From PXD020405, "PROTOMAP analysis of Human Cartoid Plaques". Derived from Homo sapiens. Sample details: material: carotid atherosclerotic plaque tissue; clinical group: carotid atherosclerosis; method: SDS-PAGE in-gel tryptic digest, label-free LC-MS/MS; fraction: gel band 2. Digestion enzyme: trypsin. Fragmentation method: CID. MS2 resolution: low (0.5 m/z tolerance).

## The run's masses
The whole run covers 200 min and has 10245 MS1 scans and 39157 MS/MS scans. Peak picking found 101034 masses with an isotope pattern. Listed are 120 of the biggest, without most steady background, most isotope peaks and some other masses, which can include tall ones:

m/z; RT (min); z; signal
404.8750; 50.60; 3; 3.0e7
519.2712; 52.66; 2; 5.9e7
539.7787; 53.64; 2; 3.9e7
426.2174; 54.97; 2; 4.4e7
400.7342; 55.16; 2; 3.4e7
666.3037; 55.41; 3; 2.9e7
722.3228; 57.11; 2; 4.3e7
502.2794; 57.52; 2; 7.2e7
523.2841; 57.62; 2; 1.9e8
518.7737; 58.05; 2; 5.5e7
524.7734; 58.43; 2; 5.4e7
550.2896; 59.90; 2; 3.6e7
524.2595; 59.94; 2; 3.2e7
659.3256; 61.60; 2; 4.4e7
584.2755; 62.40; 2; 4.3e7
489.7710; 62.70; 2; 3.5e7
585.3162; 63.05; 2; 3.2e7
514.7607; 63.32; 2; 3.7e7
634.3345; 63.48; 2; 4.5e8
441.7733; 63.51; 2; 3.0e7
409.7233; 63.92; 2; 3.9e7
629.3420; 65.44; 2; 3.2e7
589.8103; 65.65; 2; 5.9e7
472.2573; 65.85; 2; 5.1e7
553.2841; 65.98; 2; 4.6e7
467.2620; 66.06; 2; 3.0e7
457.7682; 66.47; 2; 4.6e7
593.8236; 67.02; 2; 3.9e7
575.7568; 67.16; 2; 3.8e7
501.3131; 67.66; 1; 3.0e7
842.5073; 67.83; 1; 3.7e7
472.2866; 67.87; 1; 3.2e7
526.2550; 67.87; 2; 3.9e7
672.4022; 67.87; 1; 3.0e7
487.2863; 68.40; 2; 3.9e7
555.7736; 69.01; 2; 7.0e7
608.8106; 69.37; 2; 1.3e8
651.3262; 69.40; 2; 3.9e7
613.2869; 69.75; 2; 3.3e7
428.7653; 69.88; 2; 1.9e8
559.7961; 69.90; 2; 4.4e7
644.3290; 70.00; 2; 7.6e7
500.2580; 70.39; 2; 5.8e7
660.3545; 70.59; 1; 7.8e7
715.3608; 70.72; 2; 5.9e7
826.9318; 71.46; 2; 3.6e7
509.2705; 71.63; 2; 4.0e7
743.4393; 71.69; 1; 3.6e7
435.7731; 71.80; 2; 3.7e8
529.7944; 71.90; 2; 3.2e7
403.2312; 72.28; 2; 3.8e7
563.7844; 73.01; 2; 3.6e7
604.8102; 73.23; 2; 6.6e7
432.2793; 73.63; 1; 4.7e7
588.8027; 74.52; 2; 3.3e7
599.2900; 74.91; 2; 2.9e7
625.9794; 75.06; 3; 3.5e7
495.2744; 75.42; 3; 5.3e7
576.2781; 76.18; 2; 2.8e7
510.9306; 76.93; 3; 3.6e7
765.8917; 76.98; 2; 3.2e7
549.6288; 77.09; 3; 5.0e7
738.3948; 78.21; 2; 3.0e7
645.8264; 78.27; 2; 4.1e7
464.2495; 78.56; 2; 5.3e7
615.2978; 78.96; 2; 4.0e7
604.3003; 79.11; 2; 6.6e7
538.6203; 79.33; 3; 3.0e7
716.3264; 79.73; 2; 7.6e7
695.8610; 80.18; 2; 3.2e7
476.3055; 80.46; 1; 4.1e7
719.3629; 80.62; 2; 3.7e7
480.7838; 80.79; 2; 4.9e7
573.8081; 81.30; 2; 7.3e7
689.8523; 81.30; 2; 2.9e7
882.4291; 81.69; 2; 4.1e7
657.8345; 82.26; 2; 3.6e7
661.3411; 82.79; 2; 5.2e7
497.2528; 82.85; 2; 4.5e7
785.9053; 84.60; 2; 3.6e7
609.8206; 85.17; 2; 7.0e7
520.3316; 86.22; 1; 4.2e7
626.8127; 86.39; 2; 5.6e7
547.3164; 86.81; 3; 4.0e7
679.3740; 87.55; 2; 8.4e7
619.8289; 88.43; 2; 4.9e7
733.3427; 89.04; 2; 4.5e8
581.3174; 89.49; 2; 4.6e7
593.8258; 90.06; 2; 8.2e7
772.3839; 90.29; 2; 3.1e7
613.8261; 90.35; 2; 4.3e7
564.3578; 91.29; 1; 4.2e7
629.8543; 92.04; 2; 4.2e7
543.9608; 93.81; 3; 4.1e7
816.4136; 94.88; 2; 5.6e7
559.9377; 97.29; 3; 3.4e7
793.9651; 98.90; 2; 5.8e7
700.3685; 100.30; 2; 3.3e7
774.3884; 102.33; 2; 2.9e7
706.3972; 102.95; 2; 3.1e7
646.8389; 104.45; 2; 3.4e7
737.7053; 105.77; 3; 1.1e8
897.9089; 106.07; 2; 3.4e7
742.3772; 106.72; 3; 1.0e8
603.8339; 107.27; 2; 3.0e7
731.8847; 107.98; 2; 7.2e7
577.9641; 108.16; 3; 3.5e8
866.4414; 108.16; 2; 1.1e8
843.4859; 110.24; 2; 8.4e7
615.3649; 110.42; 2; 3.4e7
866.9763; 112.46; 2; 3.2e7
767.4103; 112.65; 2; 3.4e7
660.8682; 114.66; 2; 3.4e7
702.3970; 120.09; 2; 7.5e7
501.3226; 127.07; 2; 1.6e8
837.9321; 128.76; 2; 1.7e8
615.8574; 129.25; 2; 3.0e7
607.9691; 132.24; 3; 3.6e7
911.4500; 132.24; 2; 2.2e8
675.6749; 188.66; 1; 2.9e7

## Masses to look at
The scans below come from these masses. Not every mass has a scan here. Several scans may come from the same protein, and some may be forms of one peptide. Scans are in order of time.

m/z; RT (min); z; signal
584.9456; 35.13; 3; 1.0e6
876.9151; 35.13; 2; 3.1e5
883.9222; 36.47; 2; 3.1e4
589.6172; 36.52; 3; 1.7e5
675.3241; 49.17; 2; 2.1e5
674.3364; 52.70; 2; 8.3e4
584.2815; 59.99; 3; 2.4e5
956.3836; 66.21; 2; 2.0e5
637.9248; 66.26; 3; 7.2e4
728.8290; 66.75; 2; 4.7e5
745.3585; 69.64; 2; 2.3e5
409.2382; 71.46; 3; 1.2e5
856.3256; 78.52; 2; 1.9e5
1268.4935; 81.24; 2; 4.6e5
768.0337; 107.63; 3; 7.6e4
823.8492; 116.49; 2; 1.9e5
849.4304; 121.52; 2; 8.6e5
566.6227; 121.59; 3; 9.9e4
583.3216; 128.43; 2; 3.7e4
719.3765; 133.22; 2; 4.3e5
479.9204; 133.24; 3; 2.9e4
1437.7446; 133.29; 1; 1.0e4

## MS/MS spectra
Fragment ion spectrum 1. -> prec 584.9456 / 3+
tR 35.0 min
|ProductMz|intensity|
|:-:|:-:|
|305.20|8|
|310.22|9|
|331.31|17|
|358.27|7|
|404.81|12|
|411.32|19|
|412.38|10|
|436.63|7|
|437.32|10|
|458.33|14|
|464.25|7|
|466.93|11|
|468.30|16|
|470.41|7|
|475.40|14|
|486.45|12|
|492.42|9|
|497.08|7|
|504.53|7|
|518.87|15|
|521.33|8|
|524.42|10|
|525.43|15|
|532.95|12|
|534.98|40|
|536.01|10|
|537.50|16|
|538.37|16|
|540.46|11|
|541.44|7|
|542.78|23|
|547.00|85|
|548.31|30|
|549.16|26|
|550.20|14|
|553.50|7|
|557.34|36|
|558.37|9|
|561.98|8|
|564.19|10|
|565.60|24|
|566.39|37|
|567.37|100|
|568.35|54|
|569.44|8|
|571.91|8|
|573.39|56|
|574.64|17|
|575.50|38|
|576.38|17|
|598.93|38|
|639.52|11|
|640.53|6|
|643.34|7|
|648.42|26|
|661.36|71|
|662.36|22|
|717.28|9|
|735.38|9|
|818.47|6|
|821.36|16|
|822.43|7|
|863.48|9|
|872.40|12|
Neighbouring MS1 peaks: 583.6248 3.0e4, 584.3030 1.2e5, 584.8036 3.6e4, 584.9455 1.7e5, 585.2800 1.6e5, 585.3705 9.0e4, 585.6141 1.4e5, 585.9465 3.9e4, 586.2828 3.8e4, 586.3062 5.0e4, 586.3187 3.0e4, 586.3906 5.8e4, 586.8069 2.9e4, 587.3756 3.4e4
Labelled peaks: 305.20 (y3) | 564.19 (y6) | 661.36 (y7) | 821.36 (y8) | 411.32 (y8^2) | 468.30 (y9^2) | 518.87 (y10^2) | 598.93 (y11^2) | 648.42 (y12^2) | 458.33 (b4) | 557.34 (b5) | 717.28 (b6) | 818.47 (b7) | 466.93 (b8^2) | 547.00 (b9^2) | 643.34 (y7-H2O) | 331.31 (y7^2 or a3) | 558.37 (b5 isotope) | 662.36 (y7 isotope) | 822.43 (y8 isotope)
Call: TKEVVC[+57.0215]TNC[+57.0215]PTGTTGK - very strong
From: Laminin subunit gamma-1 (LAMC1, P11047)

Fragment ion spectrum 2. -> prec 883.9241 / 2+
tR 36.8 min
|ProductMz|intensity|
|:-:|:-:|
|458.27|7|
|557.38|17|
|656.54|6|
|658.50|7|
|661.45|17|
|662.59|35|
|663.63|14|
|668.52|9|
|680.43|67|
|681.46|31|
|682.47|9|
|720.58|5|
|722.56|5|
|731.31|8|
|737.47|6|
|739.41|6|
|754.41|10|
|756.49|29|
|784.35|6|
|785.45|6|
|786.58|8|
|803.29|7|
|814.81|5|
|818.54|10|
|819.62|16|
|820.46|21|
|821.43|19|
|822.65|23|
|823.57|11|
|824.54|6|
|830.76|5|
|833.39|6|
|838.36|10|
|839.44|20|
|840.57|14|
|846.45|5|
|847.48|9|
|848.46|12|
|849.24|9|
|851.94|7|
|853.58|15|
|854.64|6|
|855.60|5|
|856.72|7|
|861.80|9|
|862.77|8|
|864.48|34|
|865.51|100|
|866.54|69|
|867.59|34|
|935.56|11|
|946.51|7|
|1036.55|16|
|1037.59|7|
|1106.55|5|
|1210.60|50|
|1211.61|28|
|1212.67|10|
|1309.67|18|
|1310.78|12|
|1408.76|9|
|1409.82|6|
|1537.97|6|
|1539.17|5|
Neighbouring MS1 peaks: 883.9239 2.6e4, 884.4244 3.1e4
Against scan 1, the neutral mass is about 14.02 Da heavier. Shared peaks include that scan's b4, b5, y7 and y8. Moved by the same mass: scan 1's b6 to 731.31.
Labelled peaks: 661.45 (y7) | 821.43 (y8) | 935.56 (y9) | 1036.55 (y10) | 1210.60 (y11) | 1309.67 (y12) | 1408.76 (y13) | 833.39 (y15^2) | 458.27 (b4) | 557.38 (b5) | 731.31 (b6) | 946.51 (b8) | 1106.55 (b9) | 1037.59 (y10 isotope) | 1211.61 (y11 isotope) | 1310.78 (y12 isotope) | 1409.82 (y13 isotope)
Call: TKEVVC[+71.0371]TNC[+57.0215]PTGTTGK - strong
From: Laminin subunit gamma-1 (LAMC1, P11047)

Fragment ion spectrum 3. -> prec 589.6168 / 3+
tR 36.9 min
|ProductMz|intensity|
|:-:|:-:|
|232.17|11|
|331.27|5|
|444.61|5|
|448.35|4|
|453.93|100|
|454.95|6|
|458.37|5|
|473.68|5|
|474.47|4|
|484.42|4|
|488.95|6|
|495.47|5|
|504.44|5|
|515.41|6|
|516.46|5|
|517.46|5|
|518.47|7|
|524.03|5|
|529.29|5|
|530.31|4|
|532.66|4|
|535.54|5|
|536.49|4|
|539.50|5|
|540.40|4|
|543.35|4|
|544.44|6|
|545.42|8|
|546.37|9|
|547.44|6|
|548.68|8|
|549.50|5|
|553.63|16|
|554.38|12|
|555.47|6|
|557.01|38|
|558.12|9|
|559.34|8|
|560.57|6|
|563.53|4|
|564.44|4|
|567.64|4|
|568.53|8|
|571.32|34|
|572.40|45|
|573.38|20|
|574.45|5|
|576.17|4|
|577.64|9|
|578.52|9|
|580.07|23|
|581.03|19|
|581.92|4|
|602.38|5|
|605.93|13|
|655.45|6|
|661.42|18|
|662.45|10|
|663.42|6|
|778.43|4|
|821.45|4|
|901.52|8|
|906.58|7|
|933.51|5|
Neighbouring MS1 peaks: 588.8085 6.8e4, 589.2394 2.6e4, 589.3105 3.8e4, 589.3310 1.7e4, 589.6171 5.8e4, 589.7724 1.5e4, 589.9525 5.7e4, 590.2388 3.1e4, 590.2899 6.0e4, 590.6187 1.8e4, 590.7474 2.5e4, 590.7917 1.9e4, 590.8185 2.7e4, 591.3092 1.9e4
Labelled peaks: 232.17 (y5^2) | 661.42 (y7) | 821.45 (y8) | 605.93 (y11^2) | 655.45 (y12^2) | 458.37 (b4) | 553.63 (b9^2) | 602.38 (b10^2) | 546.37 (y6-H2O) | 662.45 (y7 isotope)
Call: TKEVVC[+71.0371]TNC[+57.0215]PTGTTGK - very weak
From: Laminin subunit gamma-1 (LAMC1, P11047), if the peptide is right

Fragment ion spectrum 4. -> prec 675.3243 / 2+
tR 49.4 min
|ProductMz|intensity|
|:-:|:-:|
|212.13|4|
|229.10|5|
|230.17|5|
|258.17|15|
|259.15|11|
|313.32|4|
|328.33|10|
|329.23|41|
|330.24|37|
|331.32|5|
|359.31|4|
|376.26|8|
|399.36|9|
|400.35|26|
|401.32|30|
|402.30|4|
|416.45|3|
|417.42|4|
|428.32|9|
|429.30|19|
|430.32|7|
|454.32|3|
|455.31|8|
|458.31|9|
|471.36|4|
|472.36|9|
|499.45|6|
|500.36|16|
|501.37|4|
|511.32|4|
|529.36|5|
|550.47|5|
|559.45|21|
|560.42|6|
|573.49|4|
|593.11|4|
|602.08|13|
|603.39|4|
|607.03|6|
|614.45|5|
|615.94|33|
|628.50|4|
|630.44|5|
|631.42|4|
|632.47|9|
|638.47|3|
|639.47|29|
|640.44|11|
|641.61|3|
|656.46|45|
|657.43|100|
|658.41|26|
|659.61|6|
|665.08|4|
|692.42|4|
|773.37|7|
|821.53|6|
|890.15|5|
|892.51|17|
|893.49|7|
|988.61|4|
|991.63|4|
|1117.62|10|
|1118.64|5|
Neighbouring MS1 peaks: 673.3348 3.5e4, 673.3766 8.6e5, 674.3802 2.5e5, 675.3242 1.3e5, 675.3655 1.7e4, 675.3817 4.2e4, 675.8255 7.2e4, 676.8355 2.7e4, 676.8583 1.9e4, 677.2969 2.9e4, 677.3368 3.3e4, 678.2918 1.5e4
Labelled peaks: 692.42 (y6) | 821.53 (y7) | 892.51 (y8) | 991.63 (y9) | 359.31 (b4) | 458.31 (b5) | 529.36 (b6) | 988.61 (b10) | 1117.62 (b11) | 559.45 (b11^2) | 511.32 (b6-H2O) | 630.44 (a7) | 615.94 (b12^2 or y12-H2O^2) | 893.49 (y8 isotope) | 1118.64 (b11 isotope)
Call: TGEAVAEKDSEIT - very strong
From: Complement C5 (C5, P01031)

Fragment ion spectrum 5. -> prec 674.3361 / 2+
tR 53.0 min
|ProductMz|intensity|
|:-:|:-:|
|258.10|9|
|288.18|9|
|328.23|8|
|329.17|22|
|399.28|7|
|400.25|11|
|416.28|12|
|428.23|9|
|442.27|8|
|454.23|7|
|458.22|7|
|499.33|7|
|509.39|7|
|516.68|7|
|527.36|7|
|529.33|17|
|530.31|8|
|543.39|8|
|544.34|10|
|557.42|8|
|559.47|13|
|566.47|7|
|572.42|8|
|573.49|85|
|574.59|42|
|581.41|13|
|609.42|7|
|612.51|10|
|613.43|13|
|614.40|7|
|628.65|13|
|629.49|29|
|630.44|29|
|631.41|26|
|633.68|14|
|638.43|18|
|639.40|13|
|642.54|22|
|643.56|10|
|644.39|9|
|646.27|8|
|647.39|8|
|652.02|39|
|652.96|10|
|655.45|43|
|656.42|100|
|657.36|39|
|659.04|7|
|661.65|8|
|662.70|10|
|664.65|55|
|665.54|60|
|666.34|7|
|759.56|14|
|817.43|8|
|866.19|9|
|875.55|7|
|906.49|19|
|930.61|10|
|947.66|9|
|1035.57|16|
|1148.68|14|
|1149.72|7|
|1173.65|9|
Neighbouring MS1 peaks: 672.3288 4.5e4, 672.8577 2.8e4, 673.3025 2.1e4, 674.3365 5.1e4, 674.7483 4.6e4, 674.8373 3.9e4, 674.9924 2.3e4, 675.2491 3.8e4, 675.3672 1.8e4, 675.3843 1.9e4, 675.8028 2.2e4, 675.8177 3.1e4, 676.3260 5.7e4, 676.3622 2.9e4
Labelled peaks: 288.18 (y2) | 416.28 (y3) | 544.34 (y4) | 631.41 (y5) | 759.56 (y6) | 906.49 (y7) | 1035.57 (y8) | 1148.68 (y9) | 442.27 (b4) | 1173.65 (b10) | 399.28 (y3-NH3) | 527.36 (y4-NH3) | 613.43 (y5-H2O) | 509.39 (y8-H2O^2) | 572.42 (b5-NH3) | 665.54 (precursor-H2O^2) | 1149.72 (y9 isotope)
Call: AQLEM[+15.9949]QSQQLR - very strong
From: Coiled-coil domain-containing protein 88B (CCDC88B, A6NC98)

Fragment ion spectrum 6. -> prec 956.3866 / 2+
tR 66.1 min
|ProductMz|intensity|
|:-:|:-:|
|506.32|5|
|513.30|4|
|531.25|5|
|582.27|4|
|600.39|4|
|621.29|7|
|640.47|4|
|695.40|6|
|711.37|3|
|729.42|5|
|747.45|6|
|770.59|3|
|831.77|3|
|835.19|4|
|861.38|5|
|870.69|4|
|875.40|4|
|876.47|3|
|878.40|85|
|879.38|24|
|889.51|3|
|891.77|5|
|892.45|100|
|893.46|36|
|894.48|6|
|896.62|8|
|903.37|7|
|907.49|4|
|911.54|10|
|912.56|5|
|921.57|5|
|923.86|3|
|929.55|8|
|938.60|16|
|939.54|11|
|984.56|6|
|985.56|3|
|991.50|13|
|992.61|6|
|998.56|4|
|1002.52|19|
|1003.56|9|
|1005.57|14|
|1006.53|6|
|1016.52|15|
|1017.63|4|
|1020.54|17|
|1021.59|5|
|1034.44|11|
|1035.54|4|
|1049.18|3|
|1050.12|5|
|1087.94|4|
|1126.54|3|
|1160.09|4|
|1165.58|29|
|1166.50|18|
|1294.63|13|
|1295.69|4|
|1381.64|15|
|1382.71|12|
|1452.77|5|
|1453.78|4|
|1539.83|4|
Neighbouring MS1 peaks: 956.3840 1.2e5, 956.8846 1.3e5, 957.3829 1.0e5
Labelled peaks: 506.32 (y4) | 621.29 (y5) | 878.40 (y7) | 991.50 (y8) | 1165.58 (y9) | 1294.63 (y10) | 1381.64 (y11) | 1452.77 (y12) | 1539.83 (y13) | 531.25 (b6) | 747.45 (b8) | 1034.44 (b10) | 513.30 (b6-H2O) | 600.39 (b7-H2O) | 729.42 (b8-H2O) | 903.37 (b9-H2O) | 1016.52 (b10-H2O) | 879.38 (y7 isotope) | 992.61 (y8 isotope) | 1017.63 (b10-H2O isotope) | 1035.54 (b10 isotope) | 1166.50 (y9 isotope) | 1295.69 (y10 isotope) | 1382.71 (y11 isotope) | 1453.78 (y12 isotope)
Call: ATAESASEC[+71.0371]LPC[+57.0215]DC[+57.0215]NGR - strong
From: Laminin subunit gamma-1 (LAMC1, P11047)

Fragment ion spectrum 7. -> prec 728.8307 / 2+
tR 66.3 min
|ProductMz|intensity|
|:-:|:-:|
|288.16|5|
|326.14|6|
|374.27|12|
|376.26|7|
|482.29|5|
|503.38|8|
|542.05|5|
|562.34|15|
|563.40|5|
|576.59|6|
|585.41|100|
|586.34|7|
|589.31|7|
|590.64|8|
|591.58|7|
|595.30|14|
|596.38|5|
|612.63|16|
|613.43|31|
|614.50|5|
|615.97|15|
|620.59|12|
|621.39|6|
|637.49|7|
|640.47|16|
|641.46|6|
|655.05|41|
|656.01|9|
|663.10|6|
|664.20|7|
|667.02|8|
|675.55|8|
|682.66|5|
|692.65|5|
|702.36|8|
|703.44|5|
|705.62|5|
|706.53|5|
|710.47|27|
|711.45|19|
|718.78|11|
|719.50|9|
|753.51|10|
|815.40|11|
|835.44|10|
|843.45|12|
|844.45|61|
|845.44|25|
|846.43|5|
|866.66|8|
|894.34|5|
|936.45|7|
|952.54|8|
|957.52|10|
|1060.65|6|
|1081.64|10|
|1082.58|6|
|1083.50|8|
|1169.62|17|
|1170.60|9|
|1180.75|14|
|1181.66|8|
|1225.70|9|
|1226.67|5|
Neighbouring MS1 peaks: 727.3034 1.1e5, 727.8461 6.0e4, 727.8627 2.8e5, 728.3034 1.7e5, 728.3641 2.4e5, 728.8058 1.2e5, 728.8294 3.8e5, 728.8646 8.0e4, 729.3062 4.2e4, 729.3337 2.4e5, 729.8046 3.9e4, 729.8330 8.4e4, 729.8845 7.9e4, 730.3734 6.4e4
Labelled peaks: 374.27 (y3) | 844.45 (y7) | 957.52 (y8) | 1169.62 (y10) | 585.41 (y10^2) | 288.16 (b3) | 613.43 (b6) | 710.47 (b7) | 1083.50 (b10) | 482.29 (b5-H2O) | 595.30 (b6-H2O) | 596.38 (b6-H2O isotope) | 614.50 (b6 isotope) | 845.44 (y7 isotope) | 1170.60 (y10 isotope)
Call: TDAPDLPEEN[+0.9840]QAR - strong
From: Complement C5 (C5, P01031)

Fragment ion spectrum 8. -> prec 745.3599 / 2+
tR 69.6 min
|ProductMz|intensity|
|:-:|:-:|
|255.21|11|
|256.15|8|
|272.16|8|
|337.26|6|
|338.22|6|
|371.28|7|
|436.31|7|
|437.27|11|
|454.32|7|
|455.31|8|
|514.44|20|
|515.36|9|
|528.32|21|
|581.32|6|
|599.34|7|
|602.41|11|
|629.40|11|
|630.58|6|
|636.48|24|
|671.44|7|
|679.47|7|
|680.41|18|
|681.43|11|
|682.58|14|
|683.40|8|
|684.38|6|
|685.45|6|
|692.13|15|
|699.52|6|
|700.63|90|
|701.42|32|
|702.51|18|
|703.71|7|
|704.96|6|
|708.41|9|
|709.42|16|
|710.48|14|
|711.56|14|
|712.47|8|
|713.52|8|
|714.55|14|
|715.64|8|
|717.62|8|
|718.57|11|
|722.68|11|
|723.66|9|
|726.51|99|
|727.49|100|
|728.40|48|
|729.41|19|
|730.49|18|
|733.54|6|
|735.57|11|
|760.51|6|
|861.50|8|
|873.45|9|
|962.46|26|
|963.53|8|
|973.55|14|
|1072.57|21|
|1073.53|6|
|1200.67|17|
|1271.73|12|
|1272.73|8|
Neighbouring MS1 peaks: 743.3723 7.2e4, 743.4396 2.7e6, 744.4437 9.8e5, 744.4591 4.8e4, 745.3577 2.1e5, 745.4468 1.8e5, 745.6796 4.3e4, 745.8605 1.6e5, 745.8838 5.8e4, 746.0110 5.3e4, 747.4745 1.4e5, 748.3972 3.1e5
Labelled peaks: 760.51 (y7) | 861.50 (y8) | 962.46 (y9) | 528.32 (b6) | 629.40 (b7) | 730.49 (b8) | 973.55 (b10) | 1072.57 (b11) | 1200.67 (b12) | 1271.73 (b13) | 272.16 (y3-H2O) | 963.53 (y9 isotope) | 1073.53 (b11 isotope) | 1272.73 (b13 isotope)
Call: QVGSGVTTDQVQAEA - strong
From: Immunoglobulin heavy constant mu (IGHM, P01871) (or a close relative)

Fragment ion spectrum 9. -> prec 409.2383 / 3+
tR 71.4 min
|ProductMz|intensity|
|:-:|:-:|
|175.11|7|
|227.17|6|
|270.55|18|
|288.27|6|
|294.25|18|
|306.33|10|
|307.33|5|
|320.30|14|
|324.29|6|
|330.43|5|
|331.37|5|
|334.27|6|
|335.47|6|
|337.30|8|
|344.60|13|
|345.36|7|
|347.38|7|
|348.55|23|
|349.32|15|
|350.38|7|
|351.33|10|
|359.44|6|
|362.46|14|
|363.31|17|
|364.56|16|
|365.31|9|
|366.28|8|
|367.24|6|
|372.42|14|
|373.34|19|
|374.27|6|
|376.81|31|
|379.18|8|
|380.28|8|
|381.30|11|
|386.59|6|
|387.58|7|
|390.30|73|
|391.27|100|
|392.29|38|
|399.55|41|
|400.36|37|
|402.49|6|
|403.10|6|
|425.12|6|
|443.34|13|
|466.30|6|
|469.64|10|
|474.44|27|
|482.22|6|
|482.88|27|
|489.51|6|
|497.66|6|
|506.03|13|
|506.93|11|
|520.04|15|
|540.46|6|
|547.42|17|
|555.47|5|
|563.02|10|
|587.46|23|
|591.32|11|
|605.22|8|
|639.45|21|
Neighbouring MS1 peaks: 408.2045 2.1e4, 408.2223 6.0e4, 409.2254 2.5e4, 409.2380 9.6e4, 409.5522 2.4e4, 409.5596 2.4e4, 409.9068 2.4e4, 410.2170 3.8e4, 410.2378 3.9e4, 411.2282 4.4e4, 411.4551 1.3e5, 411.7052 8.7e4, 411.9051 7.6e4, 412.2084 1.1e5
Labelled peaks: 294.25 (y2)
Call: LVLVNMVYFK - weak
From: Serpin B13 (SERPINB13, Q9UIV8), if the peptide is right

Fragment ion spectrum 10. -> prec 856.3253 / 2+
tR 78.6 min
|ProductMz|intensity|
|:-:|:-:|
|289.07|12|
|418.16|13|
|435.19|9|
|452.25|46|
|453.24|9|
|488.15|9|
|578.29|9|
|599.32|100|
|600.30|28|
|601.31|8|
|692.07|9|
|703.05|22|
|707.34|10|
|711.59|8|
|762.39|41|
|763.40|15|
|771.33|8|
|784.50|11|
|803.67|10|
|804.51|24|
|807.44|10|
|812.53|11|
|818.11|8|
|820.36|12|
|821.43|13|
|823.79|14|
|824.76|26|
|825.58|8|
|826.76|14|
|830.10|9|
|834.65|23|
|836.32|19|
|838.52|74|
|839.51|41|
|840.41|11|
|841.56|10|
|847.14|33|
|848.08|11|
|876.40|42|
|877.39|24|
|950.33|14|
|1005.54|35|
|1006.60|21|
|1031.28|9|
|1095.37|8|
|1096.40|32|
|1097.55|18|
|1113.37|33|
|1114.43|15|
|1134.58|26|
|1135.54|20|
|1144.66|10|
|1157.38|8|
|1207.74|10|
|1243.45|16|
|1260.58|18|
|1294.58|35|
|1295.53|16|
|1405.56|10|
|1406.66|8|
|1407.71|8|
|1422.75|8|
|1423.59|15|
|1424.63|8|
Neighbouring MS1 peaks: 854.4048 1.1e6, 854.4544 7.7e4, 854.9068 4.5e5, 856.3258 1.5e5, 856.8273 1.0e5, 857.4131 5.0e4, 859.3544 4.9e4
Labelled peaks: 289.07 (y2) | 452.25 (y3) | 599.32 (y4) | 762.39 (y5) | 876.40 (y6) | 1005.54 (y7) | 1134.58 (y8) | 1294.58 (y9) | 1422.75 (y10) | 711.59 (y10^2) | 418.16 (b3) | 578.29 (b4) | 707.34 (b5) | 836.32 (b6) | 950.33 (b7) | 1113.37 (b8) | 1260.58 (b9) | 1423.59 (b10) | 818.11 (b6-H2O) | 1095.37 (b8-H2O) | 1096.40 (b8-NH3) | 1243.45 (b9-NH3) | 1405.56 (b10-H2O or y10-NH3) | 847.14 (precursor-H2O^2) | 453.24 (y3 isotope) | 600.30 (y4 isotope) | 763.40 (y5 isotope) | 877.39 (y6 isotope) | 1006.60 (y7 isotope) | 1097.55 (b8-NH3 isotope) | 1114.43 (b8 isotope) | 1135.54 (y8 isotope) | 1295.53 (y9 isotope) | 1424.63 (b10 isotope)
Call: C[+71.0371]DQC[+57.0215]EENYFYNR - moderate
From: Laminin subunit gamma-1 (LAMC1, P11047), if the peptide is right

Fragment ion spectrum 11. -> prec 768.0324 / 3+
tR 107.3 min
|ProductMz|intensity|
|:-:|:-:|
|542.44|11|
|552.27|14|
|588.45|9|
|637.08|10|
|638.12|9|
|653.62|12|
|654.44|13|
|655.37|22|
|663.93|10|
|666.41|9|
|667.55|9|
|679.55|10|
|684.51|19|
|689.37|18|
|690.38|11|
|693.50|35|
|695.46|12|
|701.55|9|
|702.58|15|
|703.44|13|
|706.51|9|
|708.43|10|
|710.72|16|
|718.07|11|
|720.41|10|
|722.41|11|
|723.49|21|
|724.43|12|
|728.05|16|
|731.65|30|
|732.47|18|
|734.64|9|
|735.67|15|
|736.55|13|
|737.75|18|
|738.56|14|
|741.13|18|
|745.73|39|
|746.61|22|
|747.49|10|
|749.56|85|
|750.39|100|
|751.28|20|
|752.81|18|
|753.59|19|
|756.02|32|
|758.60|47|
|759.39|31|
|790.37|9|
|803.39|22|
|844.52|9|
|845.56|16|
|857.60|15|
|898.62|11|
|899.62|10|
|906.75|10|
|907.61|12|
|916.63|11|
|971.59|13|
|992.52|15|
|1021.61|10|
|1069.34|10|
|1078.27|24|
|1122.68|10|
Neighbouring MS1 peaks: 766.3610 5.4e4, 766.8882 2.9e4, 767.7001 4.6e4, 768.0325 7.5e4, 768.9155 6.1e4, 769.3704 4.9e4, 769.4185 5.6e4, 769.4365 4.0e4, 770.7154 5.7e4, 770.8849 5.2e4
Labelled peaks: 588.45 (y5) | 689.37 (y6) | 803.39 (y7) | 916.63 (y8) | 693.50 (b13^2) | 749.56 (b14^2) | 857.60 (b16^2) | 1021.61 (b19^2) | 1078.27 (b20^2)
Call: AHEAC[+57.0215]GPM[+15.9949]EIDSALNTVQTLK isolated at M+1 - moderate; else AHEAC[+57.0215]GP[+15.9949]MEIDSALNTVQTLK isolated at M+1 - very weak
From: Talin-2 (TLN2, Q9Y4G6), if the peptide is right

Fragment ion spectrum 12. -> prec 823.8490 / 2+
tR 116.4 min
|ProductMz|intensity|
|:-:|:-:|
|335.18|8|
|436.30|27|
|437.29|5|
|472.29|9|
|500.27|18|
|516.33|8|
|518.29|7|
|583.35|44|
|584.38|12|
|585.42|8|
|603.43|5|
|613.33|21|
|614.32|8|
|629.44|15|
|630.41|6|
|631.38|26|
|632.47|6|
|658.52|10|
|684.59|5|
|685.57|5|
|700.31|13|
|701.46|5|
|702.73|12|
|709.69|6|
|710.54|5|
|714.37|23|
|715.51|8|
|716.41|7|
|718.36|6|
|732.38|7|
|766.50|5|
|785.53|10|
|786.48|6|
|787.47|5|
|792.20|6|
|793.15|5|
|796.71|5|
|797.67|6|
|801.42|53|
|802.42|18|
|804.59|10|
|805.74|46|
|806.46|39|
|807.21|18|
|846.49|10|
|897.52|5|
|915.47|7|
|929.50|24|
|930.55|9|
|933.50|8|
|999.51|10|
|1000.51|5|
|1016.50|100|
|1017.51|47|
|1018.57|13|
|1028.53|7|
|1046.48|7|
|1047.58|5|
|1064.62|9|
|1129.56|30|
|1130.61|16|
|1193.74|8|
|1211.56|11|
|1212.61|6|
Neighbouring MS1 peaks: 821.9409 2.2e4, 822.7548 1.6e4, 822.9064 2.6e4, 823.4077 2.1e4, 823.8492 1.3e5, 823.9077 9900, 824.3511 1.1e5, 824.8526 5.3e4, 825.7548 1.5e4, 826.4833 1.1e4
Labelled peaks: nothing assigned
Call: unidentified

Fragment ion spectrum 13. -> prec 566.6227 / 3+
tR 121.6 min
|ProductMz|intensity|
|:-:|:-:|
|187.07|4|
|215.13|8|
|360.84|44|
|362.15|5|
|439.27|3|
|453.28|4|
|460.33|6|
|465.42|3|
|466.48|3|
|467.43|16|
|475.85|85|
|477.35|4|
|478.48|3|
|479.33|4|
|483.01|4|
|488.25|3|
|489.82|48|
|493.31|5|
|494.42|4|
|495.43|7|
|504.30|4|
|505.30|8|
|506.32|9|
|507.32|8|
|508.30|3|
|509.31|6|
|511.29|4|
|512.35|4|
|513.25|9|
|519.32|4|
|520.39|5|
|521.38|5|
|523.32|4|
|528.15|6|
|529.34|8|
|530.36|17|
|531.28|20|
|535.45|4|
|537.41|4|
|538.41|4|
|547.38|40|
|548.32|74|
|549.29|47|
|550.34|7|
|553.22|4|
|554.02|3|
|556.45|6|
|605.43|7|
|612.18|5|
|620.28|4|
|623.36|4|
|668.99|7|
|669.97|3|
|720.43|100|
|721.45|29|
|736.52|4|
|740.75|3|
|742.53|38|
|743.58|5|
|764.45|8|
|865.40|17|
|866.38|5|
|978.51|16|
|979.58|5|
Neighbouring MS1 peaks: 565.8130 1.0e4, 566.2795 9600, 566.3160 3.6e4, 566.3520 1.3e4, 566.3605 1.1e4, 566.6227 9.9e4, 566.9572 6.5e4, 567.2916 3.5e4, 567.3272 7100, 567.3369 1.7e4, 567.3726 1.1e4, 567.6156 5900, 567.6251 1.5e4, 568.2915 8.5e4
Labelled peaks: 460.33 (y4) | 623.36 (y5) | 720.43 (y6) | 360.84 (y6^2) | 668.99 (y11^2) | 742.53 (y12^2) | 215.13 (b2) | 362.15 (b3) | 865.40 (b7) | 978.51 (b8) | 489.82 (b8^2) | 605.43 (y5-H2O) | 721.45 (y6 isotope) | 866.38 (b7 isotope) | 979.58 (b8 isotope)
Call: DVFLEM[+15.9949]NIPYSVVR - very strong
From: Complement C5 (C5, P01031)

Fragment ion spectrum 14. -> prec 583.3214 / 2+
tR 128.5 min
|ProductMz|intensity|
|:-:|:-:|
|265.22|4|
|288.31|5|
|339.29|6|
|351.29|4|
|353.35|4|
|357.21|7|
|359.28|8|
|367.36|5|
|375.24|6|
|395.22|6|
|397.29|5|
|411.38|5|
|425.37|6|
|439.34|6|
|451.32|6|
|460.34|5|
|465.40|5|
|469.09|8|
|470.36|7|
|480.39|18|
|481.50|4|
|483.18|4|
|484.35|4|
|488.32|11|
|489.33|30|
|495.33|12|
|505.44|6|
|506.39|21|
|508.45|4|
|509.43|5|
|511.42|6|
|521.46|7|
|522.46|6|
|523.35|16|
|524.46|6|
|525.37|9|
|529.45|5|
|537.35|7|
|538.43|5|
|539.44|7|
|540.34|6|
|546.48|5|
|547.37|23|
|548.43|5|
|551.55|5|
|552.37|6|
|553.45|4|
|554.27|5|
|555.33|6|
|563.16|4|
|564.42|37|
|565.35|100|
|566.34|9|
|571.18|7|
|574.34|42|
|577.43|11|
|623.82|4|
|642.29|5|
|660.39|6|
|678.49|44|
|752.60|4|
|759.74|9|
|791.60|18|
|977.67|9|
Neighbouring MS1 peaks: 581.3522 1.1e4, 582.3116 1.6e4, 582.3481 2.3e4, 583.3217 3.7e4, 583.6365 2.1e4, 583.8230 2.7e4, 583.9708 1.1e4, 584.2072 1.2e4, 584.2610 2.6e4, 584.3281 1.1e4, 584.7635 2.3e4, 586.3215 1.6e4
Labelled peaks: 288.31 (y2) | 359.28 (y3) | 506.39 (y4) | 577.43 (y5) | 678.49 (y6) | 791.60 (y7) | 977.67 (y8) | 375.24 (b3) | 488.32 (b4) | 660.39 (b6) | 480.39 (y8-H2O^2) | 357.21 (b3-H2O) | 470.36 (b4-H2O) | 460.34 (a4) | 489.33 (y8^2 or y4-NH3) | 574.34 (precursor-H2O^2)
Call: STWLTAFALR - very strong
From: Complement C5 (C5, P01031)

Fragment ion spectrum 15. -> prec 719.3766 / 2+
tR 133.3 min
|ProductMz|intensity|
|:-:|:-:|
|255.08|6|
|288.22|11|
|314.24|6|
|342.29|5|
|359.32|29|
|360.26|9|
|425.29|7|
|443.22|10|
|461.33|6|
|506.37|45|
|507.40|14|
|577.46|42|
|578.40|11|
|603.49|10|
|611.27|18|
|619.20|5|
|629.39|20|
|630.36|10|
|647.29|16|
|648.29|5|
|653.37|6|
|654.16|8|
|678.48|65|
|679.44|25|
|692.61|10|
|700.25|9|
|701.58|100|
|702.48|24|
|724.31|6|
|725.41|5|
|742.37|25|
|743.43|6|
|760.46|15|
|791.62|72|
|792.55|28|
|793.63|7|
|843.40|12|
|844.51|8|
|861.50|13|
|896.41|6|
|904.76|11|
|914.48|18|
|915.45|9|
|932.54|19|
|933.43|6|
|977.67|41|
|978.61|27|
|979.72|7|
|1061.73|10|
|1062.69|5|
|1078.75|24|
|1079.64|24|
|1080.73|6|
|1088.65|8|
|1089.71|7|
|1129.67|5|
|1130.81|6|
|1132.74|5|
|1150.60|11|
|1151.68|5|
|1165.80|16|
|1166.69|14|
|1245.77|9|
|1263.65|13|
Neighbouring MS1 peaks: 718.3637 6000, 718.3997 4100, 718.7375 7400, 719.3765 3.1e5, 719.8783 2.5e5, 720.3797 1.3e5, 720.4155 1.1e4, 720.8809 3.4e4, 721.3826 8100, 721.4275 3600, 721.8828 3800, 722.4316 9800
Against scan 14, this peptide measures about 272.11 Da heavier. Shared peaks include that scan's y2, y3, y4, y5, y6, y7 and y8. Shifted by that mass: scan 14's b3 to 647.29 (b7 here), b4 to 760.46 (b8 here), b6 to 932.54 (b10 here).
Labelled peaks: 288.22 (y2) | 359.32 (y3) | 506.37 (y4) | 577.46 (y5) | 678.48 (y6) | 791.62 (y7) | 977.67 (y8) | 1078.75 (y9) | 1165.80 (y10) | 360.26 (b5) | 461.33 (b6) | 647.29 (b7) | 760.46 (b8) | 861.50 (b9) | 932.54 (b10) | 1079.64 (b11) | 1150.60 (b12) | 1263.65 (b13) | 255.08 (b4-H2O) | 443.22 (b6-H2O) | 629.39 (b7-H2O) | 742.37 (b8-H2O) | 843.40 (b9-H2O) | 914.48 (b10-H2O) | 1132.74 (b12-H2O) | 1245.77 (b13-H2O) | 1061.73 (y9-NH3 or b11-H2O) | 507.40 (y4 isotope) | 578.40 (y5 isotope) | 630.36 (b7-H2O isotope) | 648.29 (b7 isotope) | 679.44 (y6 isotope) | 792.55 (y7 isotope) | 915.45 (b10-H2O isotope) | 933.43 (b10 isotope) | 978.61 (y8 isotope) | 1080.73 (b11 isotope) | 1151.68 (b12 isotope) | 1166.69 (y10 isotope)
Call: GGSASTWLTAFALR - very strong
From: Complement C5 (C5, P01031)

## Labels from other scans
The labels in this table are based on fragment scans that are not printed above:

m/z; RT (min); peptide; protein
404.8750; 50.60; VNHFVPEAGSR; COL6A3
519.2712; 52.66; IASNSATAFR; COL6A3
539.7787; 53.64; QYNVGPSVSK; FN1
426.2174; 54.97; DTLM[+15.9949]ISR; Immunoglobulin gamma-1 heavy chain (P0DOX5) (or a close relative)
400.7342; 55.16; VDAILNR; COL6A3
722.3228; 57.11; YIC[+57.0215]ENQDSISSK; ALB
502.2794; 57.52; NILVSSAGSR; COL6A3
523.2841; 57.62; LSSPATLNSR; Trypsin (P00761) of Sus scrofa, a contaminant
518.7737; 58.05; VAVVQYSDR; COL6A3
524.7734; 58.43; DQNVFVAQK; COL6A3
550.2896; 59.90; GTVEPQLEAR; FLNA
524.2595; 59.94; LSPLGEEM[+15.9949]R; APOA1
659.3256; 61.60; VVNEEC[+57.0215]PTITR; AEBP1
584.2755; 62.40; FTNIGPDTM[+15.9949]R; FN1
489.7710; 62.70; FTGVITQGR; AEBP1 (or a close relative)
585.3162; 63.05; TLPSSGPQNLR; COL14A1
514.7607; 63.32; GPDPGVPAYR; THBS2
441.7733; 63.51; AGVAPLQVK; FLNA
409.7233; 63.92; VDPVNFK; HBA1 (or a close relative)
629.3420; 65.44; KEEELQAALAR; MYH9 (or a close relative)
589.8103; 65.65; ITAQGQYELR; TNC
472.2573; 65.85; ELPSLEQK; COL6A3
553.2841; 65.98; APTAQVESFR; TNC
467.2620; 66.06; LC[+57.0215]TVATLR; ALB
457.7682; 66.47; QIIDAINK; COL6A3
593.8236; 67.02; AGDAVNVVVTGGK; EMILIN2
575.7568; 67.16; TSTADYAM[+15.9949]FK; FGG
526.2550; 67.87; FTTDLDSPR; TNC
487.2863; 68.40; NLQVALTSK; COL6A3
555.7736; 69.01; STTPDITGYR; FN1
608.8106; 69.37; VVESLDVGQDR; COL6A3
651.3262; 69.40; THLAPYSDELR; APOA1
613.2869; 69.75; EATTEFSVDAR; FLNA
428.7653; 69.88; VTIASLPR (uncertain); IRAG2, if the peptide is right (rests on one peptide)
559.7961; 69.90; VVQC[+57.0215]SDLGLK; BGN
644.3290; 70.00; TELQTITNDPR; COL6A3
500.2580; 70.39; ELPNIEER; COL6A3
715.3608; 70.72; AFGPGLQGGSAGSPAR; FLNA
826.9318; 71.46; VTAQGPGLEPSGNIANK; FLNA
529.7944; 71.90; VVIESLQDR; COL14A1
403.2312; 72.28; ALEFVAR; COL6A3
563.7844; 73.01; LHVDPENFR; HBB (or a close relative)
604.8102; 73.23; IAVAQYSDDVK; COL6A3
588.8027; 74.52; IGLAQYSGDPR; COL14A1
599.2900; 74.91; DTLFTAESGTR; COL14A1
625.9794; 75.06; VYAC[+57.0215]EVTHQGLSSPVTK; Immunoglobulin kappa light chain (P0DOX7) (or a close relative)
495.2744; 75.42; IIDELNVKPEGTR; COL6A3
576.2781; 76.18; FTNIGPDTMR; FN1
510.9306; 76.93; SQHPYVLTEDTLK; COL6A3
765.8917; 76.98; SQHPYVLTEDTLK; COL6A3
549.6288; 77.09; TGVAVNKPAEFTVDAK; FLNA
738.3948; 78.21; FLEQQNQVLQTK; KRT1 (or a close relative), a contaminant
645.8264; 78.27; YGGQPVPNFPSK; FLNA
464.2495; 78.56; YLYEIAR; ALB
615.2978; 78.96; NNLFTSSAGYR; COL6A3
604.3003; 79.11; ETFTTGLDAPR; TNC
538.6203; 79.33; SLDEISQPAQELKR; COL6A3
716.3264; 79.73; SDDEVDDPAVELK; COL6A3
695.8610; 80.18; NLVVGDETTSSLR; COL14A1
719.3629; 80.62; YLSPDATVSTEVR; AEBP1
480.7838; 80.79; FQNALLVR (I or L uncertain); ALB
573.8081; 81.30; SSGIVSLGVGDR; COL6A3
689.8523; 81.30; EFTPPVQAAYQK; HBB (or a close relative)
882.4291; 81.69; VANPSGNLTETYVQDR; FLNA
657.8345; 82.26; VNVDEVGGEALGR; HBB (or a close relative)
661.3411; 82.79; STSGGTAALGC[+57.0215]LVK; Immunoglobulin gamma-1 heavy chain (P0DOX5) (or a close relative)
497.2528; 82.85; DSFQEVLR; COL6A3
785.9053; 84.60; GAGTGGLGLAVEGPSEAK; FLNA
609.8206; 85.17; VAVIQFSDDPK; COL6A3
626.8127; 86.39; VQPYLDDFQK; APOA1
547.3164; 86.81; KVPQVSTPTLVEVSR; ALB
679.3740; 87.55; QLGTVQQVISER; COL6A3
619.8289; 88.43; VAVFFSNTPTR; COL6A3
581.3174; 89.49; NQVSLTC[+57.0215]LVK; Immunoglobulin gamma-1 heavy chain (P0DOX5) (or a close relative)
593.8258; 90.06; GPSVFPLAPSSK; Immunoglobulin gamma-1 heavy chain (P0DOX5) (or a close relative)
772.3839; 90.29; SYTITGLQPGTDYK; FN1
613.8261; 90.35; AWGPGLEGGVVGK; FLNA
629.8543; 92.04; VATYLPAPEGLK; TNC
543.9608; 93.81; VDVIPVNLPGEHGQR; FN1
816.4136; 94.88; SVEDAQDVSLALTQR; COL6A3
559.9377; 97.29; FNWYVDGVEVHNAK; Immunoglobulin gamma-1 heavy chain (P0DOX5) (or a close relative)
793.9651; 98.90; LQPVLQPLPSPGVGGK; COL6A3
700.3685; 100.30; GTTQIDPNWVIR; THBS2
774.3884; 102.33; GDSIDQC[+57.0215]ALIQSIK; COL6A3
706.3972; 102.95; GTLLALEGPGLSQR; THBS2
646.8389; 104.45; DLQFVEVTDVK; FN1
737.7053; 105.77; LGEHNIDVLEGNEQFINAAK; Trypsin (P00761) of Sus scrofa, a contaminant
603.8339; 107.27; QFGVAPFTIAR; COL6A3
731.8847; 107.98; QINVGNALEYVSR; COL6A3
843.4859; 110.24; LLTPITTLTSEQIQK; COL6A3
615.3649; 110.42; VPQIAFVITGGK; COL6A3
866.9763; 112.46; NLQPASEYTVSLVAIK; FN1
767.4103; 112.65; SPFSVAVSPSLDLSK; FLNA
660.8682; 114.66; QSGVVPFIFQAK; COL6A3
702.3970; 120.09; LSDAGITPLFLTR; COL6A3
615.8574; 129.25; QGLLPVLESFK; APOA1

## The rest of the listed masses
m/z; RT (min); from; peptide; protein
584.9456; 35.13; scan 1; TKEVVC[+57.0215]TNC[+57.0215]PTGTTGK; LAMC1
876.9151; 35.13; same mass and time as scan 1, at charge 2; TKEVVC[+57.0215]TNC[+57.0215]PTGTTGK; LAMC1
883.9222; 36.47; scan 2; TKEVVC[+71.0371]TNC[+57.0215]PTGTTGK; LAMC1
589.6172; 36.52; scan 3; TKEVVC[+71.0371]TNC[+57.0215]PTGTTGK (only a guess); LAMC1, if the peptide is right
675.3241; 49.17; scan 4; TGEAVAEKDSEIT; C5
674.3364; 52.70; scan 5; AQLEM[+15.9949]QSQQLR; CCDC88B
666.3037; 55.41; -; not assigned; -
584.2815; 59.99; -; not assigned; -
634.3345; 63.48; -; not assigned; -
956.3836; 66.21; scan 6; ATAESASEC[+71.0371]LPC[+57.0215]DC[+57.0215]NGR; LAMC1
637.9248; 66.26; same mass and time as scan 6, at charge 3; ATAESASEC[+71.0371]LPC[+57.0215]DC[+57.0215]NGR; LAMC1
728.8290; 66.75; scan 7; TDAPDLPEEN[+0.9840]QAR; C5
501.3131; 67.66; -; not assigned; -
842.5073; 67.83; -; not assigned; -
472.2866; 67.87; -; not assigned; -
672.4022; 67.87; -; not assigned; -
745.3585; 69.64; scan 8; QVGSGVTTDQVQAEA; IGHM (or a close relative)
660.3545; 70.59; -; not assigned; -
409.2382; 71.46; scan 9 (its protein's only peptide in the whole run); LVLVNMVYFK (uncertain); SERPINB13, if the peptide is right (rests on one peptide)
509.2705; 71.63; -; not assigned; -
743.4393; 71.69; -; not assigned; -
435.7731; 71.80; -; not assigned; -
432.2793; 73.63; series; likely a PEG-type polymer or detergent, one of a series with steps of C2H4O; -
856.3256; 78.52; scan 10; C[+71.0371]DQC[+57.0215]EENYFYNR (uncertain); LAMC1, if the peptide is right
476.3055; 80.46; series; likely a PEG-type polymer or detergent, one of a series with steps of C2H4O; -
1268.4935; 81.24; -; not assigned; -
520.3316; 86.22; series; likely a PEG-type polymer or detergent, one of a series with steps of C2H4O; -
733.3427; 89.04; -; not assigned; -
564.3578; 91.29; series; likely a PEG-type polymer or detergent, one of a series with steps of C2H4O; -
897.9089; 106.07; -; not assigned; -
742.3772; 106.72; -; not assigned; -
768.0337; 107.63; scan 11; AHEAC[+57.0215]GPM[+15.9949]EIDSALNTVQTLK isolated at M+1 (uncertain); TLN2, if the peptide is right
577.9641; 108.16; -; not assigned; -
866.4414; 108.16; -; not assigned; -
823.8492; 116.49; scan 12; not assigned; -
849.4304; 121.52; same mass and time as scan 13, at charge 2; DVFLEM[+15.9949]NIPYSVVR; C5
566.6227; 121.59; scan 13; DVFLEM[+15.9949]NIPYSVVR; C5
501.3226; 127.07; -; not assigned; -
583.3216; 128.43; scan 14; STWLTAFALR; C5
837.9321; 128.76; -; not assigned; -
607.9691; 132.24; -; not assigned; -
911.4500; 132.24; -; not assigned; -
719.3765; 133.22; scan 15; GGSASTWLTAFALR; C5
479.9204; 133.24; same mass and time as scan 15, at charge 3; GGSASTWLTAFALR; C5
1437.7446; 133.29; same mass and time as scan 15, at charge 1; GGSASTWLTAFALR; C5
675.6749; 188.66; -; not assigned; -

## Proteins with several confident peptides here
- Scans 1, 2 and 6: 2 peptides of Laminin subunit gamma-1 (LAMC1, P11047). These scans cover residues 331-347 and 787-802 of its 1609 residues. Scans 3 and 10 may belong here too.
- Scans 4, 7, 13, 14 and 15: 5 peptides of Complement C5 (C5, P01031). These scans cover residues 437-449, 822-835, 1071-1084 and 1587-1599 of its 1676 residues.